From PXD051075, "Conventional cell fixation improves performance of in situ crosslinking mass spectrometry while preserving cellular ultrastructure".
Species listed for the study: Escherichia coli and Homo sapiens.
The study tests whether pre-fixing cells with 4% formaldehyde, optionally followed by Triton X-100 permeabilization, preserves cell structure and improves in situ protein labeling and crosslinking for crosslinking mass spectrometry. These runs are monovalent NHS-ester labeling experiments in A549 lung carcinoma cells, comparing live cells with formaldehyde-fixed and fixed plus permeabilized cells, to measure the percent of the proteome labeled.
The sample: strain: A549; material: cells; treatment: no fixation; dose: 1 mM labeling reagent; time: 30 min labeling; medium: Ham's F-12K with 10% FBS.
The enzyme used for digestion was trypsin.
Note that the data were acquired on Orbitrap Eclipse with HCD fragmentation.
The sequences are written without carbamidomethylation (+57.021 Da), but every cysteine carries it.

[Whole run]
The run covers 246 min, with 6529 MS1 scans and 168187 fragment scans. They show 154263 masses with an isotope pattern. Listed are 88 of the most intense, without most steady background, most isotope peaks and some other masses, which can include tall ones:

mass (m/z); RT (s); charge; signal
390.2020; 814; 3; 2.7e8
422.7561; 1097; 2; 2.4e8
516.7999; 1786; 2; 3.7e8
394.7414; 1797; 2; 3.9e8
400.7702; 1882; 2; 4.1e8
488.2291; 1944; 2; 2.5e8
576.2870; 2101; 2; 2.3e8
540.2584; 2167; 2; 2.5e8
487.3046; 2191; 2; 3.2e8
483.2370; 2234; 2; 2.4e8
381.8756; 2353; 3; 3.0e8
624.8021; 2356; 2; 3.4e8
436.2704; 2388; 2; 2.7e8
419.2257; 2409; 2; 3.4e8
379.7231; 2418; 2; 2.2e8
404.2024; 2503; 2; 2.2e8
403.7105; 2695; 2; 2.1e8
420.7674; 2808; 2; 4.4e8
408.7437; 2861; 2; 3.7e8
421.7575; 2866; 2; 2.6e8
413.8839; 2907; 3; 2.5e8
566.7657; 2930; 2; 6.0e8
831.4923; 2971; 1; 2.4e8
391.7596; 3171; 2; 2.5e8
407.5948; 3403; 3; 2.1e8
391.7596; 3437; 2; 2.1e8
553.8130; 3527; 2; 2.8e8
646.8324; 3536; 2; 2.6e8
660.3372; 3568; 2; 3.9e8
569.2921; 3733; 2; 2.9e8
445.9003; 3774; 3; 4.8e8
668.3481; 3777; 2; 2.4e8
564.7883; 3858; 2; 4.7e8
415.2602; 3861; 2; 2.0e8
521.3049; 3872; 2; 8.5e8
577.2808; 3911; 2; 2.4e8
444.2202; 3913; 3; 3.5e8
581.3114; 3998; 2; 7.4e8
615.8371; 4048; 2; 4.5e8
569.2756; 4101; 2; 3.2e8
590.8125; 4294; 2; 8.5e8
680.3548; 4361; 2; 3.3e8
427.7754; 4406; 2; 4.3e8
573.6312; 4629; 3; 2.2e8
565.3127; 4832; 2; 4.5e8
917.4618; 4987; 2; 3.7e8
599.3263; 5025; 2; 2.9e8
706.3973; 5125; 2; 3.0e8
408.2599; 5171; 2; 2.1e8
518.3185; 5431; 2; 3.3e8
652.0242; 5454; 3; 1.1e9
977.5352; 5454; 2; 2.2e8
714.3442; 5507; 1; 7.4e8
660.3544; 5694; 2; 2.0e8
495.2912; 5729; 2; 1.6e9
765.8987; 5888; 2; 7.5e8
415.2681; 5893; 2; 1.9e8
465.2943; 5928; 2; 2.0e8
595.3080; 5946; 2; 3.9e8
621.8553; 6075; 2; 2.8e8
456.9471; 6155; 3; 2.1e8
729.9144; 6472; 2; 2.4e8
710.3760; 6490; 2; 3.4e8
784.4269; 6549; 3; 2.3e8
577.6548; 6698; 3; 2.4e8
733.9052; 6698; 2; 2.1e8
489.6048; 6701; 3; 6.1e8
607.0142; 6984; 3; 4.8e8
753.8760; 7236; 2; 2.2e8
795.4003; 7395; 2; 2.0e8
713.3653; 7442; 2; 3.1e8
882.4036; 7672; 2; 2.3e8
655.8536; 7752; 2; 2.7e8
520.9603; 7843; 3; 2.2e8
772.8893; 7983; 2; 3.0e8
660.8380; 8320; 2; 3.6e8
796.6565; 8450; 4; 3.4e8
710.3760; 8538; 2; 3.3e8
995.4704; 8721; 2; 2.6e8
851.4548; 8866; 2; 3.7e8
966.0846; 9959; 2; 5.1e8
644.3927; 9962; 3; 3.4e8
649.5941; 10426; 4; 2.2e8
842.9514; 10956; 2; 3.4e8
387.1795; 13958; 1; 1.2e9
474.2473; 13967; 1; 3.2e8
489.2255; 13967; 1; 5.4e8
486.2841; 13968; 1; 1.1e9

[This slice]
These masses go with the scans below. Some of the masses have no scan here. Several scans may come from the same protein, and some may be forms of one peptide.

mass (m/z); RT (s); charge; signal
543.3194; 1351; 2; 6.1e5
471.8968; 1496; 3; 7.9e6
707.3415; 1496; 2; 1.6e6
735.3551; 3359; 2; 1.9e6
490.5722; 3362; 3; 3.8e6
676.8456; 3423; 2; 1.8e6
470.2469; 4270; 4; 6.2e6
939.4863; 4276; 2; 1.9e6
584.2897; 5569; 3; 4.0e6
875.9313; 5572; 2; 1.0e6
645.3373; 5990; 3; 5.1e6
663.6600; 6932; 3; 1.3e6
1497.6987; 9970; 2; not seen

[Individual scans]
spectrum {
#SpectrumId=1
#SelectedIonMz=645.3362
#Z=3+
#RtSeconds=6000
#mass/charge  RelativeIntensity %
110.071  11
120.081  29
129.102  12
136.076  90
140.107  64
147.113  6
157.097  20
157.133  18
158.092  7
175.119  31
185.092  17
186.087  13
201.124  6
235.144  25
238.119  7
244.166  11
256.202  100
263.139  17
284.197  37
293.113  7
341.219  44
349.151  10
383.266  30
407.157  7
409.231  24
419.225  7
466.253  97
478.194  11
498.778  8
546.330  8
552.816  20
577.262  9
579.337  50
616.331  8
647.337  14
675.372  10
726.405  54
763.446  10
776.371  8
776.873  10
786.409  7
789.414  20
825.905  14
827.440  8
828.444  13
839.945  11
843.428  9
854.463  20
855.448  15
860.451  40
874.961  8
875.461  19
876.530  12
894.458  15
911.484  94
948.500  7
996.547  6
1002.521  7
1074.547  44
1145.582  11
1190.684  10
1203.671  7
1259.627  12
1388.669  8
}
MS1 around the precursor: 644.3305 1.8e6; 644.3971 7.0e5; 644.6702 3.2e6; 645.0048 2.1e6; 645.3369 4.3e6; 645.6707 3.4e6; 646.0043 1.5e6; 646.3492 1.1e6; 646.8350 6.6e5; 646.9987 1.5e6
Annotated peaks:
| m/z | ion |
|---|---|
| 175.119 | y(1) +R |
| 409.231 | y(3) +PH |
| 466.253 | y(4) +G |
| 579.337 | y(5) +I |
| 726.405 | y(6) +F |
| 854.463 | y(7) +Q |
| 911.484 | y(8) +G |
| 1074.547 | y(9) +Y |
| 1145.582 | y(10) +A |
| 1259.627 | y(11) +N |
| 1388.669 | y(12) +E |
| 776.371 | y(13)++ +Y |
| 825.905 | y(14)++ +V |
| 284.197 | b(2) +[Propionyl]-KV |
| 383.266 | b(3) +V |
| 546.330 | b(4) +Y |
| 675.372 | b(5) +E |
| 789.414 | b(6) +N |
| 860.451 | b(7) +A |
| 158.092 | y(1)-NH3 |
| 419.225 | y(7)-NH3++ |
| 894.458 | y(8)-NH3 |
| 843.428 | b(7)-NH3 |
| 157.133 | a(1) |
| 256.202 | a(2) |
| 186.087 | NA internal |
| 235.144 | VY-CO internal |
| 263.139 | VY internal |
| 293.113 | YE internal |
| 349.151 | NAY internal |
| 407.157 | YEN internal |
| 478.194 | YENA internal |
| 110.071 | H immonium |
| 120.081 | F immonium |
| 136.076 | Y immonium |
| 776.873 | y(13)++ isotope |
Proposed peptide: [Propionyl]-KVVYENAYGQFIGPHR, probability 0.50; or K[Propionyl]VVYENAYGQFIGPHR, probability 0.35; or none of these, probability 0.15

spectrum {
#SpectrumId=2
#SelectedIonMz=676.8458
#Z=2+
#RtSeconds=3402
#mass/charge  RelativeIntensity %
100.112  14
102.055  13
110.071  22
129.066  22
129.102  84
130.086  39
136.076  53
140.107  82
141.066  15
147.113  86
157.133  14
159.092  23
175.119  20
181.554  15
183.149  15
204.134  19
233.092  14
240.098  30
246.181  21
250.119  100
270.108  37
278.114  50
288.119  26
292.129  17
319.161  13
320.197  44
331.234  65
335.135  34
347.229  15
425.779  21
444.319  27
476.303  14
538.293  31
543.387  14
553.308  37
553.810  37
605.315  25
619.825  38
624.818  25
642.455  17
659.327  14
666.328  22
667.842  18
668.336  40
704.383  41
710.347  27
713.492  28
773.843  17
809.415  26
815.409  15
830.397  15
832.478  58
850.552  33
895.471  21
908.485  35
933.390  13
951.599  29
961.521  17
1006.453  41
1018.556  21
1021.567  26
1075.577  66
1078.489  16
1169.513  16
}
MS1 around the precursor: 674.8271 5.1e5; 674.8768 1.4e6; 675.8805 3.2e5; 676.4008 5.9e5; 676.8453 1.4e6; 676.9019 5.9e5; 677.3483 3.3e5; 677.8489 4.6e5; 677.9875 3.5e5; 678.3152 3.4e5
Annotated peaks:
| m/z | ion |
|---|---|
| 147.113 | y(1) +K |
| 246.181 | y(2) +V |
| 347.229 | y(3) +T |
| 605.315 | y(5) +EE |
| 704.383 | y(6) +V |
| 832.478 | y(7) +K |
| 1018.556 | y(8) +W |
| 1075.577 | y(9) +G |
| 538.293 | y(9)++ |
| 619.825 | y(10)++ +Y |
| 278.114 | b(2) +NY |
| 335.135 | b(3) +G |
| 129.102 | y(1)-H2O |
| 130.086 | y(1)-NH3 |
| 250.119 | a(2) |
| 667.842 | precursor-H2O++ |
| 668.336 | precursor-NH3++ |
| 102.055 | E immonium |
| 136.076 | Y immonium |
| 159.092 | W immonium |
Proposed peptide: NYGWKVEETVK, probability 0.99

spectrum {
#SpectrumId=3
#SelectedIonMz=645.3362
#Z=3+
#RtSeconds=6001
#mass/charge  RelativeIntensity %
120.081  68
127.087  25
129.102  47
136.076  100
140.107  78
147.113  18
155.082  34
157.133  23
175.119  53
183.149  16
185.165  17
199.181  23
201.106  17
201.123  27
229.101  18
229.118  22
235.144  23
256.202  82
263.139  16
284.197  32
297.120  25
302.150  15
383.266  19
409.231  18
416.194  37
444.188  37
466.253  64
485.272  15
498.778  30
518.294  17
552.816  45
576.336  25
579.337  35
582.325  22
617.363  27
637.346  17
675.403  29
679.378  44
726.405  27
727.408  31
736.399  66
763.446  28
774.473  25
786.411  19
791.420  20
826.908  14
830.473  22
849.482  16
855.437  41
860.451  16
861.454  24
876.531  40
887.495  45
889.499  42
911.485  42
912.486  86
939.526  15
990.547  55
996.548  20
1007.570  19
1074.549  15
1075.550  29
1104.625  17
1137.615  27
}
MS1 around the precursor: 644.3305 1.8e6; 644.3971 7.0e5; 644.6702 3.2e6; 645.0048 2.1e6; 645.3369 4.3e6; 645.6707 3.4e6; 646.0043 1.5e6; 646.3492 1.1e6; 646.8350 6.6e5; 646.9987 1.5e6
Annotated peaks:
| m/z | ion |
|---|---|
| 175.119 | y(1) +R |
| 409.231 | y(3) +PH |
| 466.253 | y(4) +G |
| 579.337 | y(5) +I |
| 726.405 | y(6) +F |
| 911.485 | y(8) +GQ |
| 1074.549 | y(9) +Y |
| 284.197 | b(2) +K[Propionyl]V |
| 383.266 | b(3) +V |
| 860.451 | b(7) |
| 157.133 | a(1) |
| 256.202 | a(2) |
| 120.081 | F immonium |
| 136.076 | Y immonium |
Proposed peptide: K[Propionyl]VVYENAYGQFIGPHR, probability 0.80; or none of these, probability 0.20

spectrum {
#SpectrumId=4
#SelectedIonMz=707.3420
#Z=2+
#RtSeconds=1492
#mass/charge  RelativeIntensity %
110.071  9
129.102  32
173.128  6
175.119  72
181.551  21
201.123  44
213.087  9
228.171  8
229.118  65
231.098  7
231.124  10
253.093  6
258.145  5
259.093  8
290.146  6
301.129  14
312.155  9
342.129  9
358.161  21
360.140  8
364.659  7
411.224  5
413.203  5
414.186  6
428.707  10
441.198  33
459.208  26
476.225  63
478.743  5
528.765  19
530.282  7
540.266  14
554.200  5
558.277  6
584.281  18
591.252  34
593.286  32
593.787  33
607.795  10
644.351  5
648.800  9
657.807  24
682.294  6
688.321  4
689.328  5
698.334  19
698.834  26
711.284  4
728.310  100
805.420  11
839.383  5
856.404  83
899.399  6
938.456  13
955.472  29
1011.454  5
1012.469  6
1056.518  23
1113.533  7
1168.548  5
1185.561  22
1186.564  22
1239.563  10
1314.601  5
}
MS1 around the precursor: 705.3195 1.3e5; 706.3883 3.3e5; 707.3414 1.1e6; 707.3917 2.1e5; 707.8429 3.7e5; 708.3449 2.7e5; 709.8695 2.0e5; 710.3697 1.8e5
Annotated peaks:
| m/z | ion |
|---|---|
| 175.119 | y(1) +R |
| 290.146 | y(2) +D |
| 476.225 | y(3) +W |
| 591.252 | y(4) +D |
| 728.310 | y(5) +H |
| 364.659 | y(5)++ |
| 856.404 | y(6) +K |
| 428.707 | y(6)++ |
| 955.472 | y(7) +V |
| 1056.518 | y(8) +T |
| 528.765 | y(8)++ |
| 1185.561 | y(9) +E |
| 593.286 | y(9)++ |
| 1314.601 | y(10) +E |
| 657.807 | y(10)++ |
| 229.118 | b(2) +VE |
| 358.161 | b(3) +E |
| 459.208 | b(4) +T |
| 558.277 | b(5) +V |
| 938.456 | b(8) +KHD |
| 1239.563 | b(10) +WD |
| 711.284 | y(5)-NH3 |
| 839.383 | y(6)-NH3 |
| 1168.548 | y(9)-NH3 |
| 584.281 | y(9)-H2O++ |
| 648.800 | y(10)-H2O++ |
| 441.198 | b(4)-H2O |
| 540.266 | b(5)-H2O |
| 805.420 | b(7)-H2O |
| 201.123 | a(2) |
| 530.282 | a(5) |
| 698.334 | precursor-H2O++ |
| 698.834 | precursor-NH3++ |
| 213.087 | ET-H2O internal |
| 228.171 | VK internal |
| 231.098 | ET internal |
| 253.093 | HD internal |
| 259.093 | EE internal |
| 342.129 | EET-H2O internal |
| 360.140 | EET internal |
| 554.200 | HDWD internal |
| 110.071 | H immonium |
| 593.787 | y(9)++ isotope |
| 1186.564 | y(9) isotope |
Proposed peptide: VEETVKHDWDR, probability 0.99

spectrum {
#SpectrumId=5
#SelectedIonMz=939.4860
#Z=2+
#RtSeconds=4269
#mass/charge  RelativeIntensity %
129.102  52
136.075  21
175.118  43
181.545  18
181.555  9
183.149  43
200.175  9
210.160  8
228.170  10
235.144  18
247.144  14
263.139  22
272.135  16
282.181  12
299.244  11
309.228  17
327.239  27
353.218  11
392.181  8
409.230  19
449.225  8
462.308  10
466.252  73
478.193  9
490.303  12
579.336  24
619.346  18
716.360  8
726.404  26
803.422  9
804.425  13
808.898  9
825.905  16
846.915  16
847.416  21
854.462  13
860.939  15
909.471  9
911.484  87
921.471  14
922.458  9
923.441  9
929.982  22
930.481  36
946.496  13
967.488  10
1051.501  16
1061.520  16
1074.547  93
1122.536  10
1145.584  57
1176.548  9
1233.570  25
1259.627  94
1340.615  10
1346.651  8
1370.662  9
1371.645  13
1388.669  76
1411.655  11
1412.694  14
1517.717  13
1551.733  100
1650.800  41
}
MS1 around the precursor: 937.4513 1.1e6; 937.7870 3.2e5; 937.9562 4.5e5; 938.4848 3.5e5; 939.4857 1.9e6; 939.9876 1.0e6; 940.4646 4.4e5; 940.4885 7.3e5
Annotated peaks:
| m/z | ion |
|---|---|
| 175.118 | y(1) +R |
| 409.230 | y(3) +PH |
| 466.252 | y(4) +G |
| 579.336 | y(5) +I |
| 726.404 | y(6) +F |
| 854.462 | y(7) +Q |
| 911.484 | y(8) +G |
| 1074.547 | y(9) +Y |
| 1145.584 | y(10) +A |
| 1259.627 | y(11) +N |
| 1388.669 | y(12) +E |
| 1551.733 | y(13) +Y |
| 1650.800 | y(14) +V |
| 825.905 | y(14)++ |
| 228.170 | b(2) +KV |
| 327.239 | b(3) +V |
| 490.303 | b(4) +Y |
| 619.346 | b(5) +E |
| 804.425 | b(7) +NA |
| 967.488 | b(8) +Y |
| 449.225 | y(4)-NH3 |
| 1370.662 | y(12)-H2O |
| 1371.645 | y(12)-NH3 |
| 210.160 | b(2)-H2O |
| 309.228 | b(3)-H2O |
| 716.360 | b(6)-NH3 |
| 200.175 | a(2) |
| 299.244 | a(3) |
| 462.308 | a(4) |
| 930.481 | precursor-H2O++ |
| 235.144 | VY-CO internal |
| 263.139 | VY internal |
| 392.181 | VYE internal |
| 478.193 | YENA internal |
| 136.075 | Y immonium |
Proposed peptide: KVVYENAYGQFIGPHR, probability 0.99

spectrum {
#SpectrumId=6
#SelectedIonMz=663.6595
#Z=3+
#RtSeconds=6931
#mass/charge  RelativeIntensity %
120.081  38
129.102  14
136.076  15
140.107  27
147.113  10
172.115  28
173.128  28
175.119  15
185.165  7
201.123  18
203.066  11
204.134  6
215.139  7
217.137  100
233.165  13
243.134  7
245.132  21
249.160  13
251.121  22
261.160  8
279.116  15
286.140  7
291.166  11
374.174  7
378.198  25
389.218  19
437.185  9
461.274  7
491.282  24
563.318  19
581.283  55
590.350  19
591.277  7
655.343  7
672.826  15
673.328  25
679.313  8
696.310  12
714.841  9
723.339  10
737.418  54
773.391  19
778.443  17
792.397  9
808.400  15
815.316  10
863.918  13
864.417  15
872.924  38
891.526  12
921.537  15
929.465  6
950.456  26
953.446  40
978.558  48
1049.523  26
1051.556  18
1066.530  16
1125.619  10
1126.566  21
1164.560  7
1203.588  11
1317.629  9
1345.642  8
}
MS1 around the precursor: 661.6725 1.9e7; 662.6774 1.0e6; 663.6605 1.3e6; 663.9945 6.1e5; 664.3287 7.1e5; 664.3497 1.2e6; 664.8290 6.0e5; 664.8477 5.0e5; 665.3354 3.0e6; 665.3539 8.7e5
Annotated peaks:
| m/z | ion |
|---|---|
| 175.119 | y(1) +R |
| 581.283 | y(4) +WGY |
| 696.310 | y(5) +N[Deamidated] |
| 953.446 | y(8) +GSL |
| 1066.530 | y(9) +I |
| 1203.588 | y(10) +H |
| 1317.629 | y(11) +N |
| 808.400 | y(14)++ +AVQ |
| 872.924 | y(15)++ +E |
| 929.465 | y(16)++ +I |
| 245.132 | b(2) +MI |
| 374.174 | b(3) +E |
| 714.841 | y(12)-NH3++ |
| 863.918 | y(15)-H2O++ |
| 864.417 | y(15)-NH3++ |
| 217.137 | a(2) |
| 136.076 | Y immonium |
Proposed peptide: MIEAVQNHIGSLN[Deamidated]WGYR, probability 0.99

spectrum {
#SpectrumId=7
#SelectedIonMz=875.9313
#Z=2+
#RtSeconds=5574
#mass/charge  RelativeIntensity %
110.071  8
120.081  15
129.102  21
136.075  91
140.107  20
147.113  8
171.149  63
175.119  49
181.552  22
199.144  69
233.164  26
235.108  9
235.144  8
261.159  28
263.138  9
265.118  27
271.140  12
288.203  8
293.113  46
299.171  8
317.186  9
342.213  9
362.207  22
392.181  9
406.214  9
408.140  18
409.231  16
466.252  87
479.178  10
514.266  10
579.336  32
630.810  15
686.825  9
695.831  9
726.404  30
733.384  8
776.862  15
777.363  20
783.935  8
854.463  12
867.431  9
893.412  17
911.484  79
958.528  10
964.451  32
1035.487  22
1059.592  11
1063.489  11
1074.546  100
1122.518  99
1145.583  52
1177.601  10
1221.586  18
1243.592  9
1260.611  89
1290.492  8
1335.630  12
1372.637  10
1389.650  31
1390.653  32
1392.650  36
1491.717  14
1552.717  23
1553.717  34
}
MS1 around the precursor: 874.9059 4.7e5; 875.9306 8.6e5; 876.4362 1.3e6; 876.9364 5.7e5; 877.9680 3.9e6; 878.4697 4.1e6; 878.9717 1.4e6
Against scan 5, this peptide measures about 127.11 Da lighter. Recurring here: that scan's y(3), y(4), y(5), y(6), y(7), y(8), y(9) and y(10).
Annotated peaks:
| m/z | ion |
|---|---|
| 175.119 | y(1) +R |
| 409.231 | y(3) +PH |
| 466.252 | y(4) +G |
| 579.336 | y(5) +I |
| 726.404 | y(6) +F |
| 854.463 | y(7) +Q |
| 911.484 | y(8) +G |
| 1074.546 | y(9) +Y |
| 1145.583 | y(10) +A |
| 1260.611 | y(11) +N[Deamidated] |
| 630.810 | y(11)++ |
| 1389.650 | y(12) +E |
| 1552.717 | y(13) +Y |
| 776.862 | y(13)++ |
| 199.144 | b(2) +VV |
| 362.207 | b(3) +Y |
| 1243.592 | y(11)-NH3 |
| 1372.637 | y(12)-NH3 |
| 171.149 | a(2) |
| 233.164 | FI-CO internal |
| 235.108 | AY internal |
| 235.144 | VY-CO internal |
| 261.159 | FI internal |
| 263.138 | VY internal |
| 265.118 | YE-CO internal |
| 293.113 | YE internal |
| 392.181 | VYE internal |
| 408.140 | YEN[Deamidated] internal |
| 479.178 | YEN[Deamidated]A internal |
| 110.071 | H immonium |
| 120.081 | F immonium |
| 136.075 | Y immonium |
| 777.363 | y(13)++ isotope |
| 1390.653 | y(12) isotope |
| 1553.717 | y(13) isotope |
Proposed peptide: VVYEN[Deamidated]AYGQFIGPHR, probability 0.99

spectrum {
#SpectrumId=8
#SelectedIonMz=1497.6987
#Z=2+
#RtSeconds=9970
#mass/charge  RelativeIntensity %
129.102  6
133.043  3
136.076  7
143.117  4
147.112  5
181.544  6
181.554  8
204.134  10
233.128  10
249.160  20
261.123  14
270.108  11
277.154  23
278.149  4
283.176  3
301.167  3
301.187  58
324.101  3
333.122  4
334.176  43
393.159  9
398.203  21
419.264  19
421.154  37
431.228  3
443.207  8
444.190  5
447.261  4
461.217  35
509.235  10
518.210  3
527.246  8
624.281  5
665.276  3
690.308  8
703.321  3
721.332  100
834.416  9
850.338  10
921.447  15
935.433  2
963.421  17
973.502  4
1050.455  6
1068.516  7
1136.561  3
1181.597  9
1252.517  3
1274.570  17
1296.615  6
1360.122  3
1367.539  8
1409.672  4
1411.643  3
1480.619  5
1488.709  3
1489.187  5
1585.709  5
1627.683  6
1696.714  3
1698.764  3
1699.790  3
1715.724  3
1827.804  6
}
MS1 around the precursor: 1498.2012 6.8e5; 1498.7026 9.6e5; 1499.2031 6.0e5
Annotated peaks:
| m/z | ion |
|---|---|
| 147.112 | y(1) +K |
| 204.134 | y(2) +G |
| 301.187 | y(3) +P |
| 461.217 | y(4) +C |
| 624.281 | y(5) +Y |
| 721.332 | y(6) +P |
| 834.416 | y(7) +L |
| 921.447 | y(8) +S |
| 1068.516 | y(9) +F |
| 1181.597 | y(10) +L |
| 1411.643 | y(12) +DD |
| 1585.709 | y(14) +SS |
| 1274.570 | y(22)++ |
| 277.154 | b(2) +YL |
| 334.176 | b(3) +G |
| 447.261 | b(4) +I |
| 973.502 | b(9) |
| 1136.561 | b(10) +Y |
| 1409.672 | b(12) +CI |
| 1698.764 | b(15) +SSD |
| 129.102 | y(1)-H2O |
| 283.176 | y(3)-H2O |
| 443.207 | y(4)-H2O |
| 444.190 | y(4)-NH3 |
| 249.160 | a(2) |
| 419.264 | a(4) |
| 1489.187 | precursor-NH3++ |
| 233.128 | PY-CO internal |
| 261.123 | PY internal |
| 270.108 | PGD internal |
| 324.101 | YC internal |
| 398.203 | PGDK internal |
| 421.154 | PYC internal |
| 518.210 | PYCP internal |
| 527.246 | PGDKE internal |
| 690.308 | PGDKEY internal |
| 133.043 | C(cam) immonium |
| 136.076 | Y immonium |
Proposed peptide: YLGIPGDKEYCISSDDLFSLPYCPGK, probability 0.99

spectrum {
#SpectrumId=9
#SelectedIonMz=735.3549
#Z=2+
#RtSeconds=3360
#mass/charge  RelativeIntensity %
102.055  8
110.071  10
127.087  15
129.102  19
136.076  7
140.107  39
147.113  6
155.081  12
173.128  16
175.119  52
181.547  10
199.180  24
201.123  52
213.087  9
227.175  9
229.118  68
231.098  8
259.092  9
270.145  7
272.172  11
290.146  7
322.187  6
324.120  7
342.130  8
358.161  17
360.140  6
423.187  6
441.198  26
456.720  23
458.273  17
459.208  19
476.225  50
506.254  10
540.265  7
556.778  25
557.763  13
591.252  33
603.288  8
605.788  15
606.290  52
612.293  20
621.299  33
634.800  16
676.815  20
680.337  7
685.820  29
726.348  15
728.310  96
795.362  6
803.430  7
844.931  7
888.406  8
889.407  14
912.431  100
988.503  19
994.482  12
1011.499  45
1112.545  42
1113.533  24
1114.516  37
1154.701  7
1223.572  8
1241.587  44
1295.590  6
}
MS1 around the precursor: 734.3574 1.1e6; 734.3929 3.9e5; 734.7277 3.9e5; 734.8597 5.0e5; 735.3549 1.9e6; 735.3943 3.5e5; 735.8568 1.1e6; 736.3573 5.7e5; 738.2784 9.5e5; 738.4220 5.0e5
Relative to scan 4, this peptide measures about 56.03 Da heavier. Shared peaks include that scan's b(2), b(3), b(4), y(1), y(2), y(3), y(4) and y(5). Shifted by that mass, divided by the ion's charge: that scan's b(8) to 994.482, b(10) to 1295.590, y(6) to 912.431, y(6)++ to 456.720, y(7) to 1011.499.
Annotated peaks:
| m/z | ion |
|---|---|
| 175.119 | y(1) +R |
| 290.146 | y(2) +D |
| 476.225 | y(3) +W |
| 591.252 | y(4) +D |
| 728.310 | y(5) +H |
| 912.431 | y(6) +K[Propionyl] |
| 456.720 | y(6)++ |
| 1011.499 | y(7) +V |
| 506.254 | y(7)++ |
| 1112.545 | y(8) +T |
| 556.778 | y(8)++ |
| 1241.587 | y(9) +E |
| 621.299 | y(9)++ |
| 685.820 | y(10)++ +E |
| 229.118 | b(2) +VE |
| 358.161 | b(3) +E |
| 459.208 | b(4) +T |
| 994.482 | b(8) |
| 1295.590 | b(10) +WD |
| 1223.572 | y(9)-H2O |
| 612.293 | y(9)-H2O++ |
| 676.815 | y(10)-H2O++ |
| 441.198 | b(4)-H2O |
| 540.265 | b(5)-H2O |
| 201.123 | a(2) |
| 726.348 | precursor-H2O++ |
| 213.087 | ET-H2O internal |
| 231.098 | ET internal |
| 259.092 | EE internal |
| 322.187 | K[Propionyl]H internal |
| 342.130 | EET-H2O internal |
| 360.140 | EET internal |
| 102.055 | E immonium |
| 110.071 | H immonium |
Proposed peptide: VEETVK[Propionyl]HDWDR, probability 0.90

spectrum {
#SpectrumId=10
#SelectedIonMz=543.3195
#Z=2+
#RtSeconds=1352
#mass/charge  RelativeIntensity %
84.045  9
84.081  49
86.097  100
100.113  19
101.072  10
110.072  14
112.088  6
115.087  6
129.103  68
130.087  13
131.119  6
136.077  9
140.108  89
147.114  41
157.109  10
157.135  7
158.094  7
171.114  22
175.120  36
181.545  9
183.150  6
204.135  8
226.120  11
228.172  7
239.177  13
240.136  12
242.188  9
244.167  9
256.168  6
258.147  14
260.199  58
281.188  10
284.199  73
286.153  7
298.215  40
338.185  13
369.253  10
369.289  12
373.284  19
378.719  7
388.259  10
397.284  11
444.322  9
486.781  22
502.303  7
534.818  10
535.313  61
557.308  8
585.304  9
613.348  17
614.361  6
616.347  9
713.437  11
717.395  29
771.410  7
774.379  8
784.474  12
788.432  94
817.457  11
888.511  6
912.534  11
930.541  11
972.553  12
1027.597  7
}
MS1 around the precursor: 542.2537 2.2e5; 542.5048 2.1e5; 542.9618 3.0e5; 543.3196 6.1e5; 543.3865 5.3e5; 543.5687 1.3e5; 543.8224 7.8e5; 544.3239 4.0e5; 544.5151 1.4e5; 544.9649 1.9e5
Annotated peaks:
| m/z | ion |
|---|---|
| 147.114 | y(1) +K |
| 204.135 | y(2) +G |
| 388.259 | y(3) +K[Propionyl] |
| 502.303 | y(4) +N |
| 616.347 | y(5) +N |
| 717.395 | y(6) +T |
| 788.432 | y(7) +A |
| 972.553 | y(8) +K[Propionyl] |
| 486.781 | y(8)++ |
| 298.215 | b(2) +IK[Propionyl] |
| 369.253 | b(3) +A |
| 129.103 | y(1)-H2O |
| 130.087 | y(1)-NH3 |
| 771.410 | y(7)-NH3 |
| 281.188 | b(2)-NH3 |
| 84.081 | K-NH3 immonium |
| 86.097 | L/I immonium |
Proposed peptide: IK[Propionyl]ATNNK[Propionyl]GK, probability 0.90

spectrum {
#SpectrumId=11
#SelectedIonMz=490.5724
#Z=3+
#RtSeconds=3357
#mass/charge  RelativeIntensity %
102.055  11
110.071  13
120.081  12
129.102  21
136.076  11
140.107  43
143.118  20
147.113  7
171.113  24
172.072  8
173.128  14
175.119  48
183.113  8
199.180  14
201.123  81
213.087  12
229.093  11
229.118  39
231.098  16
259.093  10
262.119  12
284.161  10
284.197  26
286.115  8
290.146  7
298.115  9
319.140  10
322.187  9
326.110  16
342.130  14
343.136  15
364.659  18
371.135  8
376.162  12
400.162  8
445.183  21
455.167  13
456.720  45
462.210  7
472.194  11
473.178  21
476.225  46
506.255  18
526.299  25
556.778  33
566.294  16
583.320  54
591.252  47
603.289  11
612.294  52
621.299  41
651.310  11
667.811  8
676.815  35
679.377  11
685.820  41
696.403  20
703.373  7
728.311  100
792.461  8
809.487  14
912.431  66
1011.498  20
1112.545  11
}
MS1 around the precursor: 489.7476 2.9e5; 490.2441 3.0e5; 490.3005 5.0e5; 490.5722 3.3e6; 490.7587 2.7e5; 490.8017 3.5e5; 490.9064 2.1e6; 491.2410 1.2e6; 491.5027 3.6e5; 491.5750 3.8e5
Same neutral mass as scan 9, at another charge and at about the same time. The peaks in common include that scan's y(6), y(6)++, y(7), y(7)++, y(8), y(8)++, y(9)++ and y(10)++.
Annotated peaks:
| m/z | ion |
|---|---|
| 175.119 | y(1) +R |
| 290.146 | y(2) +D |
| 476.225 | y(3) +W |
| 591.252 | y(4) +D |
| 728.311 | y(5) +H |
| 364.659 | y(5)++ |
| 912.431 | y(6) +K[Propionyl] |
| 456.720 | y(6)++ |
| 1011.498 | y(7) +V |
| 506.255 | y(7)++ |
| 1112.545 | y(8) +T |
| 556.778 | y(8)++ |
| 621.299 | y(9)++ +E |
| 685.820 | y(10)++ +E |
| 229.118 | b(2) +VE |
| 612.294 | y(9)-H2O++ |
| 676.815 | y(10)-H2O++ |
| 201.123 | a(2) |
| 213.087 | ET-H2O internal |
| 231.098 | ET internal |
| 259.093 | EE internal |
| 284.197 | VK[Propionyl] internal |
| 322.187 | K[Propionyl]H internal |
| 102.055 | E immonium |
| 110.071 | H immonium |
Proposed peptide: VEETVK[Propionyl]HDWDR, probability 0.90

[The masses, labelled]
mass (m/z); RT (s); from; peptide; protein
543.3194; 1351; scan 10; IK[Propionyl]ATNNK[Propionyl]GK; TXNRD1
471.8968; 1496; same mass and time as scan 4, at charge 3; VEETVKHDWDR; TXNRD1
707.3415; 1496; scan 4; VEETVKHDWDR; TXNRD1
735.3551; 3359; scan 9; VEETVK[Propionyl]HDWDR; TXNRD1
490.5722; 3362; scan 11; VEETVK[Propionyl]HDWDR; TXNRD1
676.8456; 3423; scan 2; NYGWKVEETVK; TXNRD1
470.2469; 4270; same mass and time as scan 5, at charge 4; KVVYENAYGQFIGPHR; TXNRD1
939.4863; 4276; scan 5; KVVYENAYGQFIGPHR; TXNRD1
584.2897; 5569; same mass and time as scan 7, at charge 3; VVYEN[Deamidated]AYGQFIGPHR; TXNRD1
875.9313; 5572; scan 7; VVYEN[Deamidated]AYGQFIGPHR; TXNRD1
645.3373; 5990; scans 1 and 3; K[Propionyl]VVYENAYGQFIGPHR (uncertain); TXNRD1, if the peptide is right
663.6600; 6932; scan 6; MIEAVQNHIGSLN[Deamidated]WGYR; TXNRD1
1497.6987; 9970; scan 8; YLGIPGDKEYCISSDDLFSLPYCPGK; TXNRD1

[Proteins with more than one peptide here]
- Scans 1, 2, 4, 5, 6, 7, 8, 9, 10 and 11: 7 peptides of Thioredoxin reductase 1, cytoplasmic (TXNRD1, Q16881). These scans cover residues 235-267, 274-298 and 317-342 of its 649 residues. Scan 3 may belong here too.